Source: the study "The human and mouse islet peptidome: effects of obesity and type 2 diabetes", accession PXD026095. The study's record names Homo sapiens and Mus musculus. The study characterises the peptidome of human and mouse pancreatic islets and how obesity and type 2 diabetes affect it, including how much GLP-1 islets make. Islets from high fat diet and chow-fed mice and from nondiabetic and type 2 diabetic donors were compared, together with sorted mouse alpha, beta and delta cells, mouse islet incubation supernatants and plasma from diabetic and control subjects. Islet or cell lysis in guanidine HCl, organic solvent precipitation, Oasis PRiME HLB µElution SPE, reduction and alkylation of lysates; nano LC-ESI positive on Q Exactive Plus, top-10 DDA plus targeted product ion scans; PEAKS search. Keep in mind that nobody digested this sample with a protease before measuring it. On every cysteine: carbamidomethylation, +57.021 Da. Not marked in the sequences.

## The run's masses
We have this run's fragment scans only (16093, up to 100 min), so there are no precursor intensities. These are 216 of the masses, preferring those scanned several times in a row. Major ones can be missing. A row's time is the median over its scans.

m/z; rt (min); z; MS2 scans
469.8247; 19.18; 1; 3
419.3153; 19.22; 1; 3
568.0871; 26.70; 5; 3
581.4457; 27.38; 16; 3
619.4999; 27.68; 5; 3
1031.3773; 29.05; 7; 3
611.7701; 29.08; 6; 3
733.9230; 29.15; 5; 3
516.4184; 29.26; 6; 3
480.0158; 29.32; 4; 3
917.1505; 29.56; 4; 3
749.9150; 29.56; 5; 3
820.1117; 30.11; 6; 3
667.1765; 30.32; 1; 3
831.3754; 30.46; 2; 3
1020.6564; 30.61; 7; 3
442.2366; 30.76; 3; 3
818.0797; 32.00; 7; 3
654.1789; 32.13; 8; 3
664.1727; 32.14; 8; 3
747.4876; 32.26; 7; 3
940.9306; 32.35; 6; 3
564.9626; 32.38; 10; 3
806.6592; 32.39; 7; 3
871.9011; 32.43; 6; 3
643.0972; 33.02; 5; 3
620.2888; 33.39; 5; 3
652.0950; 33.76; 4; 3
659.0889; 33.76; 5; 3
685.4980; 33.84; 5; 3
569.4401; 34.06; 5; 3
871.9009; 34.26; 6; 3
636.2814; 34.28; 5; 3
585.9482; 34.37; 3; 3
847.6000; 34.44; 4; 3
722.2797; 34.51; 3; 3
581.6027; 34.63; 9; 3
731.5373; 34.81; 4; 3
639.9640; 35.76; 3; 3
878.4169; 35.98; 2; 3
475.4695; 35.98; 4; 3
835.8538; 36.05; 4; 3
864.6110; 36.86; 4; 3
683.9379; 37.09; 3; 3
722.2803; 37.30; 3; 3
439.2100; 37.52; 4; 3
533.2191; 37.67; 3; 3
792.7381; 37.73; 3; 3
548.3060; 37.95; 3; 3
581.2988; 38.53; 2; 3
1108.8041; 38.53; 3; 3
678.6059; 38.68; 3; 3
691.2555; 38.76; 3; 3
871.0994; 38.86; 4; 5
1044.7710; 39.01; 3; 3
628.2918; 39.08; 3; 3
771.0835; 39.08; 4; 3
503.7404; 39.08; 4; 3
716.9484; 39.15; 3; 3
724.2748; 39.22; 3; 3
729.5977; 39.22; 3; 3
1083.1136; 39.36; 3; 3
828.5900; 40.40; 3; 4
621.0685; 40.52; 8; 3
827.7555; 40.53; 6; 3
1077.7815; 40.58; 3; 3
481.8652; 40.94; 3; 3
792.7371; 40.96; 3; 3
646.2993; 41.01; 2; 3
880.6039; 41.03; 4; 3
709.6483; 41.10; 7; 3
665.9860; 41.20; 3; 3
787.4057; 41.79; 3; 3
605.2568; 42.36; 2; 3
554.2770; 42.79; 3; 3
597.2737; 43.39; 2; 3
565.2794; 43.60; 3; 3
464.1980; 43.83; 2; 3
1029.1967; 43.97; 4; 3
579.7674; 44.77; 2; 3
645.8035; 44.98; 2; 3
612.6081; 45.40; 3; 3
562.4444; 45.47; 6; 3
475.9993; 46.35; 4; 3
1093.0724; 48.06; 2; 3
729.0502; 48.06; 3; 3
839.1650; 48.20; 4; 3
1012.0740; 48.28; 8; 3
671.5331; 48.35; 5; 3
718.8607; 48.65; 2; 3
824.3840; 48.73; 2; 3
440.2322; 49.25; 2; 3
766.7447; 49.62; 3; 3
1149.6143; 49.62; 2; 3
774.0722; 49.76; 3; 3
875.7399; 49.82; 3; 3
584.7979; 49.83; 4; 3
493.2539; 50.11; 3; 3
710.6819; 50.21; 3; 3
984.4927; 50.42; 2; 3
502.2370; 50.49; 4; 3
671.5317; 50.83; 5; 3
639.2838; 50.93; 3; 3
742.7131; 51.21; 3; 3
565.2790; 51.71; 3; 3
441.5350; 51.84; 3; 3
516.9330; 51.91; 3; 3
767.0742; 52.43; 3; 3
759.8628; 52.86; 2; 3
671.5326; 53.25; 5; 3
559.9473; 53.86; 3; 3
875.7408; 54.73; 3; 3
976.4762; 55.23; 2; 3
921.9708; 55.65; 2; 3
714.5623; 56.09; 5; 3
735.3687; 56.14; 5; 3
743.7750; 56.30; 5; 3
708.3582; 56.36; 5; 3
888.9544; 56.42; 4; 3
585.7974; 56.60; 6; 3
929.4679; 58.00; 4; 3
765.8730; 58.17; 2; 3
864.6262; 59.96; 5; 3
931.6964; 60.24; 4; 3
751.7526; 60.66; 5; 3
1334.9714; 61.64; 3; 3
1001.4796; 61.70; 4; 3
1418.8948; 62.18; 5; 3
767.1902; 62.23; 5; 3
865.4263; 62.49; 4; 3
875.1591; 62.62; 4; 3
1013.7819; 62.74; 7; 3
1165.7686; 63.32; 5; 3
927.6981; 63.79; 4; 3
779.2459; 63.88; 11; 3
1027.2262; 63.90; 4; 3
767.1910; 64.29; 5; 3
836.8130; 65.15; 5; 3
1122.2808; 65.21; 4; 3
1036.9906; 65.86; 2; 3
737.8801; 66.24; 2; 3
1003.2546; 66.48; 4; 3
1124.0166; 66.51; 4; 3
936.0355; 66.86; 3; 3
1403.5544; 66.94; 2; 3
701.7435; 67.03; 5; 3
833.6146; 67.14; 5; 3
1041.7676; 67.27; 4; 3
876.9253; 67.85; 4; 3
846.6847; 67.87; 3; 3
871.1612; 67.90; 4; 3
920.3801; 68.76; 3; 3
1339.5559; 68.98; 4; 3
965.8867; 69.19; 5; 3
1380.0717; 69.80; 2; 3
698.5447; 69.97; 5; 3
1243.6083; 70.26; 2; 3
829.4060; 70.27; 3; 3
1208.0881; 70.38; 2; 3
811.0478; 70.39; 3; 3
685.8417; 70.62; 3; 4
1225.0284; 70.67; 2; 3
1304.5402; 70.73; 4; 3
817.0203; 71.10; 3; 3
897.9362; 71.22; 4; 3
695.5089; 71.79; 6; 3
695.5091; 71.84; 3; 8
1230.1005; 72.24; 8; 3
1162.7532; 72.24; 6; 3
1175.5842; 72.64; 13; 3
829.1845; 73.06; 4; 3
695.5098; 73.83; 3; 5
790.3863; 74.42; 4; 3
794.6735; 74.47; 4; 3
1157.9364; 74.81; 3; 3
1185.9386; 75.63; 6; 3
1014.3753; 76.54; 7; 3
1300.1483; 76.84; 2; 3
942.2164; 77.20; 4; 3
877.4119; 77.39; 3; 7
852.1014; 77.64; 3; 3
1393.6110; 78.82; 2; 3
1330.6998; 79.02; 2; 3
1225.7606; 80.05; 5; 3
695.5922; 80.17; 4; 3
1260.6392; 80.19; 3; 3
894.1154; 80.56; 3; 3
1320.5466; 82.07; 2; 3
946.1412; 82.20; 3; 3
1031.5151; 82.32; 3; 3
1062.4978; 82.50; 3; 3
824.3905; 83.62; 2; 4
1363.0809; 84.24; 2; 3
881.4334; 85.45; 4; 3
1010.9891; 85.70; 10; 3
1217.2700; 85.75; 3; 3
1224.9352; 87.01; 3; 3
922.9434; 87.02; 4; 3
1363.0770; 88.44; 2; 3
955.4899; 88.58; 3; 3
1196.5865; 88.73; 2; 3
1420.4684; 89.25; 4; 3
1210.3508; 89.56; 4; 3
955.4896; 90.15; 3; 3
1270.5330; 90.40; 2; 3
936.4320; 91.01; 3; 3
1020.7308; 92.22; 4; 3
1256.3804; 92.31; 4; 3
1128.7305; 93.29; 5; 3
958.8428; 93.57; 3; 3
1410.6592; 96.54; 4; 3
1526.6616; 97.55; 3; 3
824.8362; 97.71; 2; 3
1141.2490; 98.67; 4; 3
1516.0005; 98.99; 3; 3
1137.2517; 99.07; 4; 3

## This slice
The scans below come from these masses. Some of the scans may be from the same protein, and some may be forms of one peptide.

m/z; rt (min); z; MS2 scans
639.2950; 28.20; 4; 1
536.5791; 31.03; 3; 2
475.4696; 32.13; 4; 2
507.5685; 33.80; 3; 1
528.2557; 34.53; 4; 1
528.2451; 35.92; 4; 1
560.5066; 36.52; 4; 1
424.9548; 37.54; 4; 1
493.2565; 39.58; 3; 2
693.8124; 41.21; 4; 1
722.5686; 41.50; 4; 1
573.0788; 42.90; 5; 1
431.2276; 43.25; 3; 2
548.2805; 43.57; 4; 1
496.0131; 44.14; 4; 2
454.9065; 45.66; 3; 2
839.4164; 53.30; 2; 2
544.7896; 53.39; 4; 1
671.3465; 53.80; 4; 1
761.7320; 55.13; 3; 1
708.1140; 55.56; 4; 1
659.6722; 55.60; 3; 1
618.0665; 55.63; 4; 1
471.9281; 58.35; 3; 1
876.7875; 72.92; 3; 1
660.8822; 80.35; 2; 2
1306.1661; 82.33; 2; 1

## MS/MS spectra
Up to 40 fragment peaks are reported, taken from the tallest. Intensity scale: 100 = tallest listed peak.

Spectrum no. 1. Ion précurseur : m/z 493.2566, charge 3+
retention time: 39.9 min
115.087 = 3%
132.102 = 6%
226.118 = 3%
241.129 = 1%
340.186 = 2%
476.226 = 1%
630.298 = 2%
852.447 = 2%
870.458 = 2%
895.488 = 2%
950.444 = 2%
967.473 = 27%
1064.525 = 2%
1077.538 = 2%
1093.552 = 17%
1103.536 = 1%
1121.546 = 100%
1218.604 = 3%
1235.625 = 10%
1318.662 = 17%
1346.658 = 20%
Possible identities: {"TRAYGFRDPGPQL": "firm"}
Ion assignments: 132.102 y1 | 226.118 internal-PQ | 241.129 b2-NH3 | 340.186 y3-NH3 | 476.226 internal-GFRD | 852.447 b7 | 950.444 b8-NH3 | 967.473 b8 | 1064.525 b9 | 1093.552 a10 | 1103.536 b10-H2O | 1121.546 b10 | 1218.604 b11 | 1318.662 a12 | 1346.658 b12

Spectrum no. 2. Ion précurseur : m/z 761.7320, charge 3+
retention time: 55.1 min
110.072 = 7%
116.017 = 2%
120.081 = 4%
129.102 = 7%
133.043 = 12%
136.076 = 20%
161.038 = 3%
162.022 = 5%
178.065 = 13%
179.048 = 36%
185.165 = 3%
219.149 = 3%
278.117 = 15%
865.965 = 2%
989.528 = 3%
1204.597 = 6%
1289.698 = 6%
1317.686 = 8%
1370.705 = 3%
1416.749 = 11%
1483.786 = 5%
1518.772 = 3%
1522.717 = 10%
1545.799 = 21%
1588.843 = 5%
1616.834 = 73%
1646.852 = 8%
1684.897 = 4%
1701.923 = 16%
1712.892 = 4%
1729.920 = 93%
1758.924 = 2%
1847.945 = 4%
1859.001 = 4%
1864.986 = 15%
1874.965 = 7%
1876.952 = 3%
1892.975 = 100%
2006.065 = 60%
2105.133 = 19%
Possible identities: {"FVKQHLCGPHLVEALYLVC": "firm"}
Ion assignments: 110.072 immonium H | 120.081 immonium F | 133.043 immonium C(cam) | 136.076 immonium Y | 161.038 y1-H2O | 179.048 y1 | 219.149 a2 | 278.117 y2 | 1204.597 b10 | 1289.698 a11 | 1317.686 b11 | 1370.705 y12 | 1416.749 b12 | 1545.799 b13 | 1588.843 a14 | 1616.834 b14 | 1701.923 a15 | 1712.892 b15-NH3 | 1729.920 b15 | 1864.986 a16 | 1874.965 b16-H2O | 1892.975 b16 | 2006.065 b17 | 2105.133 b18

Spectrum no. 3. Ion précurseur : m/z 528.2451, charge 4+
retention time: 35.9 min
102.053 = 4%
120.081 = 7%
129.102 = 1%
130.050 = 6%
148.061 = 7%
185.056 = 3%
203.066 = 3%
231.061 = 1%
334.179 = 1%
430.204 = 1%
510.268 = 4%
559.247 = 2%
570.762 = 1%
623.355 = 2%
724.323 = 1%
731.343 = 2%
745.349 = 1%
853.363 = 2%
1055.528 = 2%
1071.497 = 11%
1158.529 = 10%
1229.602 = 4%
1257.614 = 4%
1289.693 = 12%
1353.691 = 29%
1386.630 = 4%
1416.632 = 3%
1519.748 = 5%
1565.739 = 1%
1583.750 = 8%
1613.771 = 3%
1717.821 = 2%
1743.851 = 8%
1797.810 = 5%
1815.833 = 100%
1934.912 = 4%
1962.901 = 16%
Possible identities: {"GWRPSSREDSVEARSDFE": "good"}
Ion assignments: 102.053 immonium E | 120.081 immonium F | 130.050 y1-H2O | 148.061 y1 | 185.056 internal-DS-H2O | 203.066 internal-DS | 430.204 internal-ARSD | 570.762 b10-H2O(2+) | 724.323 y6 | 853.363 y7 | 1071.497 b9 | 1158.529 b10 | 1229.602 a11 | 1257.614 b11 | 1386.630 b12 | 1613.771 b14 | 1797.810 b16-H2O | 1815.833 b16 | 1934.912 a17 | 1962.901 b17

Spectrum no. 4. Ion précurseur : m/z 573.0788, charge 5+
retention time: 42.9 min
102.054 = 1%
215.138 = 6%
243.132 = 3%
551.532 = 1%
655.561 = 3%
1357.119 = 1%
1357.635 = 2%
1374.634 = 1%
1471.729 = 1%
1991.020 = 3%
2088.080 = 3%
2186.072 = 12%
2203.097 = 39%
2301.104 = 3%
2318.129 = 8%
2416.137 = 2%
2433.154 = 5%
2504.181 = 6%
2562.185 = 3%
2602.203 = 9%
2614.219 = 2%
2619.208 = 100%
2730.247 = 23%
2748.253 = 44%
Possible identities: {"LEGEDDPDRSMKLSFRTRAYGFRD": "good"}
Ion assignments: 102.054 immonium E | 215.138 a2 | 243.132 b2 | 1374.634 y23(2+) | 1471.729 y12-NH3 | 1991.020 y16 | 2186.072 y18-NH3 | 2203.097 y18 | 2301.104 y19-NH3 | 2318.129 y19 | 2416.137 y20-NH3 | 2433.154 y20 | 2562.185 y21 | 2602.203 y22-NH3 | 2619.208 y22 | 2730.247 y23-H2O | 2748.253 y23

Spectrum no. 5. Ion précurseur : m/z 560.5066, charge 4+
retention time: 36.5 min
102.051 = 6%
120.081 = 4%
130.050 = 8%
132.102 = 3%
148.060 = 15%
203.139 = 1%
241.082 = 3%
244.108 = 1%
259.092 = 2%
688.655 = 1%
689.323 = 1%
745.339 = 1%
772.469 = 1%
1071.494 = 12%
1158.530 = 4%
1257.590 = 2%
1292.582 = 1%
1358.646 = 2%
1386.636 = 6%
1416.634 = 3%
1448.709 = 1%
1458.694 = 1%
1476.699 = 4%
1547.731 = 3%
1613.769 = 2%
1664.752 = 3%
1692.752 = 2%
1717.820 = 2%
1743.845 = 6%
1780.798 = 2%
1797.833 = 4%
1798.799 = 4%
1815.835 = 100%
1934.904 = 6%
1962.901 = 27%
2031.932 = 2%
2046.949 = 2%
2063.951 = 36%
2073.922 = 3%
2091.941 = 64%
Compared with scan 3, this peptide measures about 129.05 Da heavier. Recurring here: scan 3's b9, b10, b11, b12, b14, b16, b17 and y1.
Possible identities: {"GWRPSSREDSVEARSDFEE": "firm"}
Ion assignments: 120.081 immonium F | 130.050 y1-H2O | 148.060 y1 | 244.108 b2 | 259.092 y2-H2O | 1071.494 b9 | 1158.530 b10 | 1257.590 b11 | 1358.646 a12 | 1386.636 b12 | 1613.769 b14 | 1797.833 b16-H2O | 1798.799 b16-NH3 | 1815.835 b16 | 1934.904 a17 | 1962.901 b17 | 2063.951 a18 | 2073.922 b18-H2O | 2091.941 b18

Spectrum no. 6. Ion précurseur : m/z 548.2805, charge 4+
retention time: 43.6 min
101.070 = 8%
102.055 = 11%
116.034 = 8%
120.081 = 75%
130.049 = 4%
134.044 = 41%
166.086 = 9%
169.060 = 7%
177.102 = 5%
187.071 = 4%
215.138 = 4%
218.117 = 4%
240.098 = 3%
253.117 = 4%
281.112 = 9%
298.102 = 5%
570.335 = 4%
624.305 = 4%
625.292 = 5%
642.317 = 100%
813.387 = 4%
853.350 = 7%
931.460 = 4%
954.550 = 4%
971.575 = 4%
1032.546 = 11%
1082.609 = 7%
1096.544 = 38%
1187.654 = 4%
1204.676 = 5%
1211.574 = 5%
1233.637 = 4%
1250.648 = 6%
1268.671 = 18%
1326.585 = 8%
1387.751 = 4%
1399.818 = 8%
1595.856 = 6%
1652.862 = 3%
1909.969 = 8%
Possible identities: {"QLERDPRIKM(ox)ALQQEGFD": "tentative"}
Ion assignments: 101.070 a1 | 102.055 immonium E | 116.034 y1-H2O | 120.081 immonium F | 134.044 y1 | 169.060 internal-EG-H2O | 187.071 internal-EG | 281.112 y2 | 624.305 b5-H2O | 625.292 b5-NH3 | 642.317 b5 | 1595.856 b13 | 1909.969 b16

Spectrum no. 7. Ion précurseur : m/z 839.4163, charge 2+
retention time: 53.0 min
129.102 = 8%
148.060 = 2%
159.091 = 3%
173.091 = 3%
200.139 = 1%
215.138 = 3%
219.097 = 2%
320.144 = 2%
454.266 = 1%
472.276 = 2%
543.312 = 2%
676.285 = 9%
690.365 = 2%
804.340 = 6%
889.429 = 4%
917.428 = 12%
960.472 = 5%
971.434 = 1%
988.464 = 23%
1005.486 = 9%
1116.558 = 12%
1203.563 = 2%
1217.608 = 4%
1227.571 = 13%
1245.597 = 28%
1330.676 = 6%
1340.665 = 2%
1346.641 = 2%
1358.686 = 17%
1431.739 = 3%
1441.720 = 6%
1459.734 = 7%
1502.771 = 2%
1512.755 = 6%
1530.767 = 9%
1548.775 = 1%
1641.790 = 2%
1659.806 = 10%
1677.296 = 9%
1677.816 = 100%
Possible identities: {"WSRMDQLAKELTAE": "firm"}
Ion assignments: 148.060 y1 | 159.091 immonium W | 173.091 internal-TA | 200.139 internal-AK | 215.138 internal-LT | 219.097 y2 | 320.144 y3 | 472.276 internal-KELT | 676.285 b5 | 690.365 y6 | 804.340 b6 | 889.429 a7 | 917.428 b7 | 960.472 a8 | 971.434 b8-NH3 | 988.464 b8 | 1116.558 b9 | 1217.608 a10 | 1245.597 b10 | 1330.676 a11 | 1340.665 b11-H2O | 1358.686 b11 | 1431.739 a12 | 1441.720 b12-H2O | 1459.734 b12 | 1502.771 a13 | 1512.755 b13-H2O | 1530.767 b13 | 1677.816 precursor

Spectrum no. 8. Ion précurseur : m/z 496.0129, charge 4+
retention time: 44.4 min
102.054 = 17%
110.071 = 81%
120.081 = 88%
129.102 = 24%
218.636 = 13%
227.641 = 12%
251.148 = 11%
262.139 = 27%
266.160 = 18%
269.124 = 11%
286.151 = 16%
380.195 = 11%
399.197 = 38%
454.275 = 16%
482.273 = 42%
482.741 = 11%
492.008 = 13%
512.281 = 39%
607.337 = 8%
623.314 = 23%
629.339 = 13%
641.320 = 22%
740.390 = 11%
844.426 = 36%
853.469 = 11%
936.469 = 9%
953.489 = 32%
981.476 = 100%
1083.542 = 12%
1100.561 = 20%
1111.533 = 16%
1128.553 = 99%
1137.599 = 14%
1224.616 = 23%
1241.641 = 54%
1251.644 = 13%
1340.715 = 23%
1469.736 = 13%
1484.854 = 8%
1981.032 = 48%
Possible identities: {"ERPVFTNHFLVELHKD": "firm"}
Ion assignments: 102.054 a1 | 110.071 immonium H | 120.081 immonium F | 251.148 internal-LH | 262.139 y2 | 266.160 internal-HK | 269.124 b2-NH3 | 286.151 b2 | 380.195 internal-ELH | 399.197 y3 | 454.275 a4 | 482.273 b4 | 482.741 b8-NH3(2+) | 512.281 y4 | 623.314 y5-H2O | 629.339 b5 | 641.320 y5 | 740.390 y6 | 844.426 b7 | 853.469 y7 | 953.489 a8 | 981.476 b8 | 1100.561 a9 | 1111.533 b9-NH3 | 1128.553 b9 | 1137.599 y9 | 1224.616 b10-NH3 | 1241.641 b10 | 1251.644 y10 | 1340.715 b11 | 1469.736 b12 | 1981.032 precursor

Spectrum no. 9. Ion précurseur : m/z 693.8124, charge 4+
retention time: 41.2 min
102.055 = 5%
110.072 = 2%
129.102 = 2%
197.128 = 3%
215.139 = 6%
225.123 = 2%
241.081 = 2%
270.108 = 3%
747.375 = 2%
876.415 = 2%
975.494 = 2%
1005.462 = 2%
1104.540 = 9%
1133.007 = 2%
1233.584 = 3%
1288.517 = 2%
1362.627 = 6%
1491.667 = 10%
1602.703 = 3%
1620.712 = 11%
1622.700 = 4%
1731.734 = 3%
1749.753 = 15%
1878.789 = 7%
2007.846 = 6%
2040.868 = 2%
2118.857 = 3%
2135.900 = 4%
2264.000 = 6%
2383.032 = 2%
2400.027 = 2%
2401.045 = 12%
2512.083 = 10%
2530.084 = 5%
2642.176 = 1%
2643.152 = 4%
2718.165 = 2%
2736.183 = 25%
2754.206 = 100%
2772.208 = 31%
Possible identities: {"ELEHKQEEEEEEEERLSREWE": "firm"}
Ion assignments: 102.055 a1 | 110.072 immonium H | 215.139 a2 | 225.123 b2-H2O | 747.375 b6-H2O | 876.415 b7-H2O | 975.494 y7 | 1005.462 b8-H2O | 1104.540 y8 | 1233.584 y9 | 1362.627 y10 | 1491.667 y11 | 1602.703 y12-H2O | 1620.712 y12 | 1731.734 y13-H2O | 1749.753 y13 | 1878.789 y14 | 2007.846 y15 | 2118.857 y16-NH3 | 2135.900 y16 | 2264.000 y17 | 2383.032 y18-H2O | 2401.045 y18 | 2512.083 y19-H2O | 2530.084 y19 | 2643.152 y20 | 2772.208 precursor

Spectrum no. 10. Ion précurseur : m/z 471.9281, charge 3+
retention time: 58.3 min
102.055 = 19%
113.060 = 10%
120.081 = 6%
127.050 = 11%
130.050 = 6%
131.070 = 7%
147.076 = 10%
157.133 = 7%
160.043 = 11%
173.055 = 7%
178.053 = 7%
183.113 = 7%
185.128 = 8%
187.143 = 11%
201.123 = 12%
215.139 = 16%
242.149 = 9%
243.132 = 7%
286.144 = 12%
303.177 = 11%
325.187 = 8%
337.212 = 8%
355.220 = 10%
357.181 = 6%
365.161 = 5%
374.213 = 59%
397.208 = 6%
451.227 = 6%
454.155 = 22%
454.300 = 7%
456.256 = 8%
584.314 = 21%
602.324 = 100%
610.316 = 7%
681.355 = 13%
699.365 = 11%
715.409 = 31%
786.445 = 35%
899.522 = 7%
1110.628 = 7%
Possible identities: {"GDLQTLALEVARQ": "firm"}
Ion assignments: 102.055 immonium E | 130.050 y1-NH3 | 147.076 y1 | 157.133 internal-LA-CO | 173.055 b2 | 185.128 internal-LA | 187.143 internal-TL-CO | 215.139 internal-TL | 242.149 internal-LQ | 243.132 internal-LE | 303.177 y2 | 357.181 internal-DLQ | 374.213 y3 | 456.256 y4-NH3 | 584.314 y5-H2O | 602.324 y5 | 610.316 b6-H2O | 681.355 b7-H2O | 699.365 b7 | 715.409 y6 | 786.445 y7 | 899.522 y8 | 1110.628 y10-H2O

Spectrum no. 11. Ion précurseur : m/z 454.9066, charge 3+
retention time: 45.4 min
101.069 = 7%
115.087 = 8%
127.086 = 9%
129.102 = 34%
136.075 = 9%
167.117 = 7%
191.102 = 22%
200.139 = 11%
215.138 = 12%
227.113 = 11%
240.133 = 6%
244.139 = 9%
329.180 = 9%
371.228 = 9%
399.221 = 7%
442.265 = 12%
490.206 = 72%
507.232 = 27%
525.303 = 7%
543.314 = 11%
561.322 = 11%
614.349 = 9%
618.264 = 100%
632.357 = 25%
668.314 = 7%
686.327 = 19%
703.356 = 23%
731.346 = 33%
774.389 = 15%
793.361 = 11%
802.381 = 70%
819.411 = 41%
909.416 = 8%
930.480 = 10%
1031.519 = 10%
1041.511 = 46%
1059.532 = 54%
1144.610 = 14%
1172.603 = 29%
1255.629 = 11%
Possible identities: {"SRMDQLAKELTA": "firm"}
Ion assignments: 101.069 immonium Q | 191.102 y2 | 200.139 internal-AK | 215.138 internal-LT | 227.113 b2-NH3 | 244.139 b2 | 329.180 internal-AKE | 371.228 internal-KEL | 442.265 internal-LAKE | 490.206 b4 | 543.314 y5-H2O | 561.322 y5 | 614.349 y6-H2O | 618.264 b5 | 632.357 y6 | 703.356 a6 | 731.346 b6 | 774.389 a7 | 802.381 b7 | 930.480 b8 | 1041.511 b9-H2O | 1144.610 a10 | 1172.603 b10

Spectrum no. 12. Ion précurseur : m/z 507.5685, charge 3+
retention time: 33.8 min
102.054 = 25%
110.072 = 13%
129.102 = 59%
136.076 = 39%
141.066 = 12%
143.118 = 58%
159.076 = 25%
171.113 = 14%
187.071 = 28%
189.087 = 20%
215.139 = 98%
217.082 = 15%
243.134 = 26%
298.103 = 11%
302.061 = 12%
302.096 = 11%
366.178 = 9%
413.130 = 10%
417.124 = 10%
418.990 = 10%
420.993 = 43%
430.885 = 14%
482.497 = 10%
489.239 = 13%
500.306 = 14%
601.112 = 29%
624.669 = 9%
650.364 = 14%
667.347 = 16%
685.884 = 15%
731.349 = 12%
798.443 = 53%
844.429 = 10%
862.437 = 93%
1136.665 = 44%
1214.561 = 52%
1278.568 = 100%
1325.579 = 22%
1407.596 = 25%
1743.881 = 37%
Against scan 4, this peptide measures about 1340.67 Da lighter. The peaks in common include scan 4's b2. Shifted by that mass: that scan's y18 to 862.437 (y7 here), y23 to 1407.596 (y12 here).
Possible identities: {"LEGEDDPDRSM(ox)KL": "good"}
Ion assignments: 102.054 immonium E | 215.139 a2 | 243.134 b2 | 302.096 internal-GED | 417.124 internal-GEDD | 489.239 y8(2+) | 650.364 y5 | 731.349 internal-PDRSM(ox)K | 798.443 y7-CH4SO | 844.429 y7-H2O | 862.437 y7 | 1214.561 y11-CH4SO | 1278.568 y11 | 1325.579 b12-CH4SO | 1407.596 y12

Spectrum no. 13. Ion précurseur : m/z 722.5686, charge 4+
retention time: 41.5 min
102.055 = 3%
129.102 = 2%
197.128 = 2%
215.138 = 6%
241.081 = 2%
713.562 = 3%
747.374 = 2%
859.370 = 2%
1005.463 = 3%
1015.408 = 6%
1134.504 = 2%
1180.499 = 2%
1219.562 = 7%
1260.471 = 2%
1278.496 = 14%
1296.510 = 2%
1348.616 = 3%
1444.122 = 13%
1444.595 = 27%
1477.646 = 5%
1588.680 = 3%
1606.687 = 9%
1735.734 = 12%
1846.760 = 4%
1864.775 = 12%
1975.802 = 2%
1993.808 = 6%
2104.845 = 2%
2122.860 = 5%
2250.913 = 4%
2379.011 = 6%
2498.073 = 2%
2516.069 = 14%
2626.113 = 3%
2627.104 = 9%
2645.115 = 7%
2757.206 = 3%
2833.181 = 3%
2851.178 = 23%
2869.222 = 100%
Compared with scan 9, this peptide measures about 115.02 Da heavier. Shifted by that mass: that scan's y8 to 1219.562 (y9 here), y9 to 1348.616 (y10 here), y10 to 1477.646 (y11 here), y11 to 1606.687 (y12 here), y12 to 1735.734 (y13 here).
Possible identities: {"ELEHKQEEEEEEEERLSREWED": "firm"}
Ion assignments: 102.055 a1 | 215.138 a2 | 747.374 b6-H2O | 859.370 y13-H2O(2+) | 1005.463 b8-H2O | 1134.504 b9-H2O | 1219.562 y9 | 1348.616 y10 | 1444.122 precursor(2+) | 1477.646 y11 | 1588.680 y12-H2O | 1606.687 y12 | 1735.734 y13 | 1846.760 y14-H2O | 1864.775 y14 | 1975.802 y15-H2O | 1993.808 y15 | 2104.845 y16-H2O | 2122.860 y16 | 2250.913 y17 | 2379.011 y18 | 2498.073 y19-H2O | 2516.069 y19 | 2627.104 y20-H2O | 2645.115 y20

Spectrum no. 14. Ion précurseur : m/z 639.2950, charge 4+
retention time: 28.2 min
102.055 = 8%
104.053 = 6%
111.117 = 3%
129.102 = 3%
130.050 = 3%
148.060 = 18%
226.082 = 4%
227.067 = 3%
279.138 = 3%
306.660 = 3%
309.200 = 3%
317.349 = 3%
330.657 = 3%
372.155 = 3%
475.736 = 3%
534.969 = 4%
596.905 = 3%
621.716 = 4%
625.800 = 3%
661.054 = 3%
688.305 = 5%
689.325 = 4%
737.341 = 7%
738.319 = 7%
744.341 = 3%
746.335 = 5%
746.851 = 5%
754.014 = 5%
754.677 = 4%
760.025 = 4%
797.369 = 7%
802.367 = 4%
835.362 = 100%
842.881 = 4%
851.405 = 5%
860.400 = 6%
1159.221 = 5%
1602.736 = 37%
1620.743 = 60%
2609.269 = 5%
Possible identities: {"ENQSPDAKHRDAAAEVPSRDTME": "good"}
Ion assignments: 102.055 a1 | 104.053 immonium M | 130.050 y1-H2O | 148.060 y1 | 226.082 b2-H2O | 227.067 b2-NH3 | 372.155 b3 | 688.305 internal-PSRDTM | 737.341 b14-H2O(2+) | 738.319 y6 | 746.335 b14(2+) | 802.367 b15-NH3(2+) | 835.362 y7 | 842.881 y15(2+) | 851.405 b16-H2O(2+) | 860.400 b16(2+) | 1602.736 b15-H2O | 1620.743 b15

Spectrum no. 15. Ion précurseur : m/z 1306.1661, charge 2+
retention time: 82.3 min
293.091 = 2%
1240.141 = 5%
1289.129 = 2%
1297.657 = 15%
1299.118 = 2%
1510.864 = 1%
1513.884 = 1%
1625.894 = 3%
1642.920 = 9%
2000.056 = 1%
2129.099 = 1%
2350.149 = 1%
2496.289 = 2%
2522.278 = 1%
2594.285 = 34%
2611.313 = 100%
Possible identities: {"(pyro)-QELEEELDEAVERSLQSILRKN": "tentative"}
Ion assignments: 1240.141 b21(2+) | 1297.657 precursor-NH3(2+) | 1513.884 y13 | 1625.894 y14-NH3 | 1642.920 y14 | 2000.056 y17 | 2129.099 y18 | 2611.313 precursor

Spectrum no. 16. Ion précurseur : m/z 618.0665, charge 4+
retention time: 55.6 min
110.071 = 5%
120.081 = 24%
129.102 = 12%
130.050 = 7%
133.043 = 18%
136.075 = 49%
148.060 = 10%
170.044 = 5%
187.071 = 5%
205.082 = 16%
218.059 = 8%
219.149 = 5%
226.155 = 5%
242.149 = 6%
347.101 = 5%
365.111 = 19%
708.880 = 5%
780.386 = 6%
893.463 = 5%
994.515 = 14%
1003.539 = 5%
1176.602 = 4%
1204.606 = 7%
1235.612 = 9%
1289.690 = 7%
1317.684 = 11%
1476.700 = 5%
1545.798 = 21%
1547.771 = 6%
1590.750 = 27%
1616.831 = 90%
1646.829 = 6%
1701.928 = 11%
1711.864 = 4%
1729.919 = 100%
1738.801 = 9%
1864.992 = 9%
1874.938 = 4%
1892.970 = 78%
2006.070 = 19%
Against scan 2, the neutral mass is about 186.06 Da heavier. Recurring here: that scan's b10, b11, b13, b14, b15, b16 and b17. Shifted by that mass: scan 2's y1 to 365.111 (y3 here).
Possible identities: {"FVKQHLCGPHLVEALYLVCGE": "firm"}
Ion assignments: 110.071 immonium H | 120.081 immonium F | 130.050 y1-H2O | 133.043 immonium C(cam) | 136.075 immonium Y | 148.060 y1 | 187.071 y2-H2O | 205.082 y2 | 218.059 internal-CG | 219.149 a2 | 347.101 y3-H2O | 365.111 y3 | 708.880 b12(2+) | 1003.539 b17(2+) | 1176.602 a10 | 1204.606 b10 | 1289.690 a11 | 1317.684 b11 | 1545.798 b13 | 1616.831 b14 | 1701.928 a15 | 1729.919 b15 | 1864.992 a16 | 1892.970 b16 | 2006.070 b17

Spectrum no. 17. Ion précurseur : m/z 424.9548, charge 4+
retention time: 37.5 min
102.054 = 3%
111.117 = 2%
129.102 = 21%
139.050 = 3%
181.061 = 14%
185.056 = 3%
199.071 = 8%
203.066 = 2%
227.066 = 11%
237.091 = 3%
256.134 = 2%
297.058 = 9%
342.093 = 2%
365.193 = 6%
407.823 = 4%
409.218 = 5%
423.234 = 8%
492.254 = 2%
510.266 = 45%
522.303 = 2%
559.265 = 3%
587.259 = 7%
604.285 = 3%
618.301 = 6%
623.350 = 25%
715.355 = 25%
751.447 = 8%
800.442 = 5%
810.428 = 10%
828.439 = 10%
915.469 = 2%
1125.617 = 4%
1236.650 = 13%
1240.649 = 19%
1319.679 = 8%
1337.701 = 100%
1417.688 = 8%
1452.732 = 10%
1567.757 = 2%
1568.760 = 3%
Possible identities: {"EDDPDRSMKLSFRT": "firm"}
Ion assignments: 102.054 a1 | 227.066 b2-H2O | 342.093 b3-H2O | 423.234 y3 | 492.254 y4-H2O | 510.266 y4 | 587.259 internal-PDRSM | 623.350 y5 | 715.355 internal-PDRSMK | 751.447 y6 | 1125.617 y9 | 1240.649 y10 | 1319.679 y11-H2O | 1337.701 y11 | 1452.732 y12 | 1567.757 y13 | 1568.760 y13 M+1

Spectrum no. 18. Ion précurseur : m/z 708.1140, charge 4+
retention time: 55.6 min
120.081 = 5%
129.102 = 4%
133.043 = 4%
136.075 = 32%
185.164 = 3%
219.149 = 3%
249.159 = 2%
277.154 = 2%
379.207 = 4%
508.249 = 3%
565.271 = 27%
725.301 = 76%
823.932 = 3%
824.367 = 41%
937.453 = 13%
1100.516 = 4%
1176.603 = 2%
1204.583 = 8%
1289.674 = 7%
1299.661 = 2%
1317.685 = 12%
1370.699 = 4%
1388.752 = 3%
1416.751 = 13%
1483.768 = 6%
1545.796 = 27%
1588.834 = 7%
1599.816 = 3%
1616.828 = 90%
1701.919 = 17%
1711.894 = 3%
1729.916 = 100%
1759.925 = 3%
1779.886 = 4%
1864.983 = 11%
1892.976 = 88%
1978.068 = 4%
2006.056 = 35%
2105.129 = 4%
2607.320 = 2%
Relative to scan 16, this peptide measures about 360.19 Da heavier. Shared peaks include scan 16's b11, b13, b14, b15, b16 and b17. Moved by the same mass: scan 16's y1 to 508.249 (y4 here), y2 to 565.271 (y5 here), y3 to 725.301 (y6 here).
Possible identities: {"FVKQHLCGPHLVEALYLVCGERGF": "firm"}
Ion assignments: 120.081 immonium F | 133.043 immonium C(cam) | 136.075 immonium Y | 219.149 a2 | 249.159 internal-LY-CO | 277.154 internal-LY | 379.207 y3 | 508.249 y4 | 565.271 y5 | 725.301 y6 | 824.367 y7 | 937.453 y8 | 1100.516 y9 | 1289.674 a11 | 1317.685 b11 | 1388.752 a12 | 1416.751 b12 | 1545.796 b13 | 1588.834 a14 | 1599.816 b14-NH3 | 1616.828 b14 | 1701.919 a15 | 1711.894 b15-H2O | 1729.916 b15 | 1864.983 a16 | 1892.976 b16 | 1978.068 a17 | 2006.056 b17 | 2105.129 b18 | 2607.320 b22

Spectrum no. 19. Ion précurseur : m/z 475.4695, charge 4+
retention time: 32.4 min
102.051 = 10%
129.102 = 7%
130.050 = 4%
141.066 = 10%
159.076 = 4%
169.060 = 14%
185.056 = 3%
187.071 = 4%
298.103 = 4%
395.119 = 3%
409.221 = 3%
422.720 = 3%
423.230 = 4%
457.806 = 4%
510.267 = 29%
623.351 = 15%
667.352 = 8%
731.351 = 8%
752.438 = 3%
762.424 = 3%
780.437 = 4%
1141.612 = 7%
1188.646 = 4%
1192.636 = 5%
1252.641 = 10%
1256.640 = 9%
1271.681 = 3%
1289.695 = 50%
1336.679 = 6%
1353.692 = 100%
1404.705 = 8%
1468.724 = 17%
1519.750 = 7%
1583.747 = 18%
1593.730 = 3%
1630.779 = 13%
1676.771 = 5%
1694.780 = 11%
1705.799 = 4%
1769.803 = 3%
Compared with scan 17, this peptide measures about 202.06 Da heavier. Recurring here: that scan's y3, y4 and y5. Moved by the same mass: that scan's y13 to 1769.803 (y15 here).
Possible identities: {"EGEDDPDRSM(ox)KLSFRT": "firm"}
Ion assignments: 159.076 a2 | 169.060 b2-H2O | 187.071 b2 | 298.103 b3-H2O | 423.230 y3 | 510.267 y4 | 623.351 y5 | 731.351 internal-PDRSM(ox)K | 1141.612 y9 | 1192.636 y10-CH4SO | 1256.640 y10 | 1289.695 y11-CH4SO | 1353.692 y11 | 1404.705 y12-CH4SO | 1468.724 y12 | 1519.750 y13-CH4SO | 1583.747 y13 | 1694.780 y14-H2O | 1705.799 y15-CH4SO | 1769.803 y15

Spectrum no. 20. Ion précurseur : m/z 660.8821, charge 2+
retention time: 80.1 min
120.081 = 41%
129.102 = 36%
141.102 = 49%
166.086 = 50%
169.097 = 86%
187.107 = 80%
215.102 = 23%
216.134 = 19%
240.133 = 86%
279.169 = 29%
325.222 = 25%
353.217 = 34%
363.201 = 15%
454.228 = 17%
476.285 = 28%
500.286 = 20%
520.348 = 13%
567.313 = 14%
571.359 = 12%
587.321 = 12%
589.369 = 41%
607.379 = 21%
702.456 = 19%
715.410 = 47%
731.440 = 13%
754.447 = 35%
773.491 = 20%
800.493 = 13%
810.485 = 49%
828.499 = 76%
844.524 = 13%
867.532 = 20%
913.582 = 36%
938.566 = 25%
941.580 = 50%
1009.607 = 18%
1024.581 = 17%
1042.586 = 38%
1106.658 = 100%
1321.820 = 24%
Possible identities: {"DVPAALFSKLLF": "firm"}
Ion assignments: 120.081 immonium F | 141.102 internal-PA-CO | 166.086 y1 | 169.097 internal-PA | 187.107 a2 | 215.102 b2 | 216.134 internal-SK | 240.133 internal-PAA | 279.169 y2 | 353.217 internal-PAAL | 363.201 internal-FSK | 454.228 b5 | 476.285 internal-LFSK | 500.286 internal-PAALF | 520.348 y4 | 567.313 b6 | 587.321 internal-PAALFS | 589.369 y5-H2O | 607.379 y5 | 754.447 y6 | 867.532 y7 | 938.566 y8 | 1009.607 y9 | 1024.581 b10-H2O | 1042.586 b10 | 1106.658 y10

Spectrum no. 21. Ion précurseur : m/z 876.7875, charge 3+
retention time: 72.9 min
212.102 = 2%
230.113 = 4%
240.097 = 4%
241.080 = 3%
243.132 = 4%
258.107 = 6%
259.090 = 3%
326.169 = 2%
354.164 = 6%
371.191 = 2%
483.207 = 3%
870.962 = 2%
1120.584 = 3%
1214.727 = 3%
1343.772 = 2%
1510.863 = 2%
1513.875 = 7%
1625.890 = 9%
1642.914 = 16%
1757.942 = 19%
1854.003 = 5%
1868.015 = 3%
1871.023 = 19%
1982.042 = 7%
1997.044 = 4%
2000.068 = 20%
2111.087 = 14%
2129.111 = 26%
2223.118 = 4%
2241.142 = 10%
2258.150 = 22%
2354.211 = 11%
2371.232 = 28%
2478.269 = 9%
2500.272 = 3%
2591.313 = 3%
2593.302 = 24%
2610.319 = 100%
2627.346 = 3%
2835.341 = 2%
Possible identities: {"QELEEELDEAVERSLQSILRKN": "firm"}
Ion assignments: 230.113 a2 | 240.097 b2-H2O | 241.080 b2-NH3 | 243.132 internal-EL | 258.107 b2 | 259.090 internal-EE | 354.164 b3-NH3 | 371.191 b3 | 483.207 b4-NH3 | 870.962 y15-NH3(2+) | 1214.727 y10 | 1343.772 y11 | 1513.875 y13 | 1625.890 y14-NH3 | 1642.914 y14 | 1757.942 y15 | 1854.003 y16-NH3 | 1871.023 y16 | 1982.042 y17-H2O | 2000.068 y17 | 2111.087 y18-H2O | 2129.111 y18 | 2241.142 y19-NH3 | 2258.150 y19 | 2354.211 y20-NH3 | 2371.232 y20 | 2478.269 b21-H2O | 2500.272 y21

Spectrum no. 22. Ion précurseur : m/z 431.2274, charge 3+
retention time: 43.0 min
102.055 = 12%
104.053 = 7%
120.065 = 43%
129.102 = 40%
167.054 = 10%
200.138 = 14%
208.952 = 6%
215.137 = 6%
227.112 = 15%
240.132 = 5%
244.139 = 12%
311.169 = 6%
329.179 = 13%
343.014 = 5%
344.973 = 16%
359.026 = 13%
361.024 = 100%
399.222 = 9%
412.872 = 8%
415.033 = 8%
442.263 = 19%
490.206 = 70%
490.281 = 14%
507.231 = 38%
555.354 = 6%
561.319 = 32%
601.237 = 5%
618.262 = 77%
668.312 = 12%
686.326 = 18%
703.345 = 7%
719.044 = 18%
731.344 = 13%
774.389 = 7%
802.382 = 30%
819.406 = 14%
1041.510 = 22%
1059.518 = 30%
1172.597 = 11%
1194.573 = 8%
Against scan 11, this peptide measures about 71.04 Da lighter. Shared peaks include scan 11's b2, b4, b5, b6, b7 and b10. Moved by the same mass: scan 11's y2 to 120.065 (y1 here), y5 to 490.281 (y4 here), y6 to 561.319 (y5 here).
Possible identities: {"SRMDQLAKELT": "firm"}
Ion assignments: 102.055 y1-H2O | 104.053 immonium M | 120.065 y1 | 200.138 internal-AK | 215.137 y2-H2O | 227.112 b2-NH3 | 244.139 b2 | 311.169 internal-AKE-H2O | 329.179 internal-AKE | 442.263 internal-LAKE | 490.206 b4 | 490.281 y4 | 561.319 y5 | 601.237 b5-NH3 | 618.262 b5 | 703.345 a6 | 731.344 b6 | 774.389 a7 | 802.382 b7 | 1041.510 b9-H2O | 1059.518 b9 | 1172.597 b10

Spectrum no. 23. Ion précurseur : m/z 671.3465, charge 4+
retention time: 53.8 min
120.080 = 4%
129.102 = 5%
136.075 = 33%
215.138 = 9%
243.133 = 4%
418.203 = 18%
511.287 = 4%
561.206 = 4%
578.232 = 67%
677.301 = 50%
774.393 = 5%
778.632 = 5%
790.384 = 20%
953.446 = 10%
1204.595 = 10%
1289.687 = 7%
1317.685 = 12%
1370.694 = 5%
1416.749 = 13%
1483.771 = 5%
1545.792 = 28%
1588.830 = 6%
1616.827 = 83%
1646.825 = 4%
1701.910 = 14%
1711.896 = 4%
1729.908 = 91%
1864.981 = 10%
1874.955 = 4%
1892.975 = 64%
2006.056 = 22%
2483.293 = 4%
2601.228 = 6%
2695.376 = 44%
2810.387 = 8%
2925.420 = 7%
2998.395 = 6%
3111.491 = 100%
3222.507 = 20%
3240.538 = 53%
Compared with scan 18, this peptide measures about 147.07 Da lighter. Recurring here: that scan's b11, b12, b13, b14, b15, b16 and b17. Moved by the same mass: that scan's y5 to 418.203 (y4 here), y6 to 578.232 (y5 here), y7 to 677.301 (y6 here), y8 to 790.384 (y7 here), y9 to 953.446 (y8 here).
Possible identities: {"FVKQHLCGPHLVEALYLVCGERG": "good"}
Ion assignments: 120.080 immonium F | 136.075 immonium Y | 418.203 y4 | 561.206 y5-NH3 | 578.232 y5 | 677.301 y6 | 790.384 y7 | 953.446 y8 | 1204.595 b10 | 1289.687 a11 | 1317.685 b11 | 1416.749 b12 | 1545.792 b13 | 1588.830 a14 | 1616.827 b14 | 1701.910 a15 | 1711.896 b15-H2O | 1729.908 b15 | 1864.981 a16 | 1874.955 b16-H2O | 1892.975 b16 | 2006.056 b17

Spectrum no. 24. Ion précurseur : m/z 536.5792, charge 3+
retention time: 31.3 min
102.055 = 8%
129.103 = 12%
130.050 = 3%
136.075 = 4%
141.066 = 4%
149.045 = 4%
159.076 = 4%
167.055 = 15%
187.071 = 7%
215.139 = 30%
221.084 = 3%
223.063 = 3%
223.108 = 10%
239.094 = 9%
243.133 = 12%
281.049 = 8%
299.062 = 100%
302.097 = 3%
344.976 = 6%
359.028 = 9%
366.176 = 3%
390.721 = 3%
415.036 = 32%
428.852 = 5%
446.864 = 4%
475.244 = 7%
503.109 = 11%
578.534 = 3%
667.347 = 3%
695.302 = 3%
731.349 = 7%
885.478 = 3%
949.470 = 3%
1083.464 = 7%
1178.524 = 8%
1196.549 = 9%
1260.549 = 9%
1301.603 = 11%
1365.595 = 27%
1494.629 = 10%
Against scan 12, this peptide measures about 87.03 Da heavier. Shared peaks include scan 12's b2. Moved by the same mass: scan 12's y7 to 949.470 (y8 here), y11 to 1365.595 (y12 here), y12 to 1494.629 (y13 here).
Possible identities: {"LEGEDDPDRSM(ox)KLS": "good"}
Ion assignments: 102.055 immonium E | 215.139 a2 | 243.133 b2 | 302.097 internal-GED | 475.244 y8(2+) | 695.302 b12(2+) | 731.349 internal-PDRSM(ox)K | 885.478 y8-CH4SO | 949.470 y8 | 1301.603 y12-CH4SO | 1365.595 y12 | 1494.629 y13

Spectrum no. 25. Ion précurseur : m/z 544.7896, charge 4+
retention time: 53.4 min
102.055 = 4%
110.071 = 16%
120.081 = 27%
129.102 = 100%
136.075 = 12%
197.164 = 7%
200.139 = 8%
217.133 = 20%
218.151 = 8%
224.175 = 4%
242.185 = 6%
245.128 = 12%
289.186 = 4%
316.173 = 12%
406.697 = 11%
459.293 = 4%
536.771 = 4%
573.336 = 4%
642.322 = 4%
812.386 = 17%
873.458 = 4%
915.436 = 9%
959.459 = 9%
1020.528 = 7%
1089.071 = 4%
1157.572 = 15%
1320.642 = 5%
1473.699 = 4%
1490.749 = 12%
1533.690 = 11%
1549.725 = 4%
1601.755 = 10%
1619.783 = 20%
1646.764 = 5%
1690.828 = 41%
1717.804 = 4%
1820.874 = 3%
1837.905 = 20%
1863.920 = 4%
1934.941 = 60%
Possible identities: {"KLPFAEGLYHFYHNGLAKA": "firm"}
Ion assignments: 102.055 immonium E | 110.071 immonium H | 120.081 immonium F | 136.075 immonium Y | 200.139 y2-H2O | 217.133 internal-PF-CO | 218.151 y2 | 224.175 b2-H2O | 242.185 b2 | 245.128 internal-PF | 289.186 y3 | 459.293 y5 | 573.336 y6 | 873.458 y8 | 959.459 y17-NH3(2+) | 1020.528 y9 | 1157.572 y10 | 1320.642 y11 | 1473.699 y13-NH3 | 1490.749 y13 | 1601.755 y14-H2O | 1619.783 y14 | 1690.828 y15 | 1717.804 b14 | 1820.874 y16-NH3 | 1837.905 y16 | 1934.941 y17

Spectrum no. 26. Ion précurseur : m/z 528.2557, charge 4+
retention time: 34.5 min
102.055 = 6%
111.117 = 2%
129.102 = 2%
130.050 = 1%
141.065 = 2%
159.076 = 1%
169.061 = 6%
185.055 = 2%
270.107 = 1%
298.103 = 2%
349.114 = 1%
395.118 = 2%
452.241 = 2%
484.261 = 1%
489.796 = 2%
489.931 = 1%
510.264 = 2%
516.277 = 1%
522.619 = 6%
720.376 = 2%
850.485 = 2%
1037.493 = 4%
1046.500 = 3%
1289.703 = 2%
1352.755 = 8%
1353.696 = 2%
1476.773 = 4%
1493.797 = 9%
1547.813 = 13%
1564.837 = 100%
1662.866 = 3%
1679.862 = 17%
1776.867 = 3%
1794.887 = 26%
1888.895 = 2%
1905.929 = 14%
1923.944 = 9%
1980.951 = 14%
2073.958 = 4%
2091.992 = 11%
Against scan 19, the neutral mass is about 211.14 Da heavier. Shifted by that mass: that scan's y9 to 1352.755 (y11 here), y11 to 1564.837 (y13 here), y12 to 1679.862 (y14 here), y13 to 1794.887 (y15 here), y15 to 1980.951 (y17 here).
Possible identities: {"EGEDDPDRSMKLSFRTRA": "firm"}
Ion assignments: 102.055 a1 | 159.076 a2 | 169.061 b2-H2O | 298.103 b3-H2O | 489.796 y8(2+) | 489.931 y12(3+) | 720.376 y6-NH3 | 850.485 y7 | 1352.755 y11 | 1547.813 y13-NH3 | 1564.837 y13 | 1679.862 y14 | 1776.867 y15-H2O | 1794.887 y15 | 1905.929 y16-H2O | 1923.944 y16 | 1980.951 y17

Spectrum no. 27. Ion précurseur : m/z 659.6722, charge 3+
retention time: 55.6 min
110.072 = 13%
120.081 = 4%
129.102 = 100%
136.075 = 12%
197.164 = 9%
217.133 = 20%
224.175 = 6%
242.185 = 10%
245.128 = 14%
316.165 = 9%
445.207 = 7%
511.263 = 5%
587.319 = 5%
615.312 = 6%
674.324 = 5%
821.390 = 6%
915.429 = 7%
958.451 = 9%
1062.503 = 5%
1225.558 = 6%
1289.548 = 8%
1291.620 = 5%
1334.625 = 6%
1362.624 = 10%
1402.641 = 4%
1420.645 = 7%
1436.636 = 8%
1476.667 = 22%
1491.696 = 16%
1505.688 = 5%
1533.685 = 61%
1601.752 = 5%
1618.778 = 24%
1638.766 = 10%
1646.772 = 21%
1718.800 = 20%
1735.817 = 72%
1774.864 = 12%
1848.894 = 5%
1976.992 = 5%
Against scan 25, this peptide measures about 199.13 Da lighter. Recurring here: that scan's b2. Shifted by that mass: scan 25's y8 to 674.324 (y6 here), y9 to 821.390 (y7 here), y10 to 958.451 (y8 here), y13 to 1291.620 (y11 here), y15 to 1491.696 (y13 here).
Possible identities: {"KLPFAEGLYHFYHNGLA": "firm"}
Ion assignments: 110.072 immonium H | 120.081 immonium F | 136.075 immonium Y | 224.175 b2-H2O | 242.185 b2 | 316.165 internal-PFA | 445.207 internal-PFAE | 511.263 y5 | 615.312 internal-PFAEGL | 674.324 y6 | 821.390 y7 | 958.451 y8 | 1291.620 y11 | 1402.641 y12-H2O | 1491.696 y13 | 1638.766 y14 | 1718.800 y15-NH3 | 1735.817 y15 | 1774.864 b15 | 1848.894 y16 | 1976.992 precursor

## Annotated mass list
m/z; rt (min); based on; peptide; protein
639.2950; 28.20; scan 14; ENQSPDAKHRDAAAEVPSRDTME; Chga
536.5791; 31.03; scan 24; LEGEDDPDRSM(ox)KLS; Chga
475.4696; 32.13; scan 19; EGEDDPDRSM(ox)KLSFRT; Chga
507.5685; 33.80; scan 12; LEGEDDPDRSM(ox)KL; Chga
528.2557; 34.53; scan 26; EGEDDPDRSMKLSFRTRA; Chga
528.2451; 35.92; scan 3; GWRPSSREDSVEARSDFE; Chga
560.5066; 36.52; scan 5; GWRPSSREDSVEARSDFEE; Chga
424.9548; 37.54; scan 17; EDDPDRSMKLSFRT; Chga
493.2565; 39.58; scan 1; TRAYGFRDPGPQL; Chga
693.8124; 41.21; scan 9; ELEHKQEEEEEEEERLSREWE; Chga
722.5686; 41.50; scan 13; ELEHKQEEEEEEEERLSREWED; Chga
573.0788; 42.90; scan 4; LEGEDDPDRSMKLSFRTRAYGFRD; Chga
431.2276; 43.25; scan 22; SRMDQLAKELT; Chga
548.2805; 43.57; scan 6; QLERDPRIKM(ox)ALQQEGFD (uncertain); Pcsk2, if the peptide is right
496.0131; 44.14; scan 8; ERPVFTNHFLVELHKD; Pcsk2
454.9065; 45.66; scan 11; SRMDQLAKELTA; Chga
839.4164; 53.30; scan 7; WSRMDQLAKELTAE; Chga
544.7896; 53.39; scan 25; KLPFAEGLYHFYHNGLAKA; Pcsk2
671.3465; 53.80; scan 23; FVKQHLCGPHLVEALYLVCGERG; Ins1
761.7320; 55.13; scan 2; FVKQHLCGPHLVEALYLVC; Ins1
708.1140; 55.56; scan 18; FVKQHLCGPHLVEALYLVCGERGF; Ins1
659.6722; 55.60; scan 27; KLPFAEGLYHFYHNGLA; Pcsk2
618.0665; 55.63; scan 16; FVKQHLCGPHLVEALYLVCGE; Ins1
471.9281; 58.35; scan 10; GDLQTLALEVARQ; Ins1
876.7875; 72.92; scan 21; QELEEELDEAVERSLQSILRKN; Pcsk2
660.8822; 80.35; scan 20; DVPAALFSKLLF; Pyy
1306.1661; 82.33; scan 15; (pyro)-QELEEELDEAVERSLQSILRKN (uncertain); Pcsk2, if the peptide is right

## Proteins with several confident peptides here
- Scans 1, 3, 4, 5, 7, 9, 11, 12, 13, 14, 17, 19, 22, 24 and 26: 15 peptides of Chromogranin-A (Chga, P26339, Mus musculus). These scans cover residues 129-151, 334-355, 358-371, 374-402 and 405-423 of its 463 residues.
- Scans 2, 10, 16, 18 and 23: 5 peptides of Insulin-1 (Ins1, P01325, Mus musculus). These scans cover residues 25-48 and 73-85 of its 108 residues.
- Scans 8, 21, 25 and 27: 4 peptides of Neuroendocrine convertase 2 (Pcsk2, P21661, Mus musculus). These scans cover residues 25-40, 58-76 and 616-637 of its 637 residues. Scans 6 and 15 may belong here too.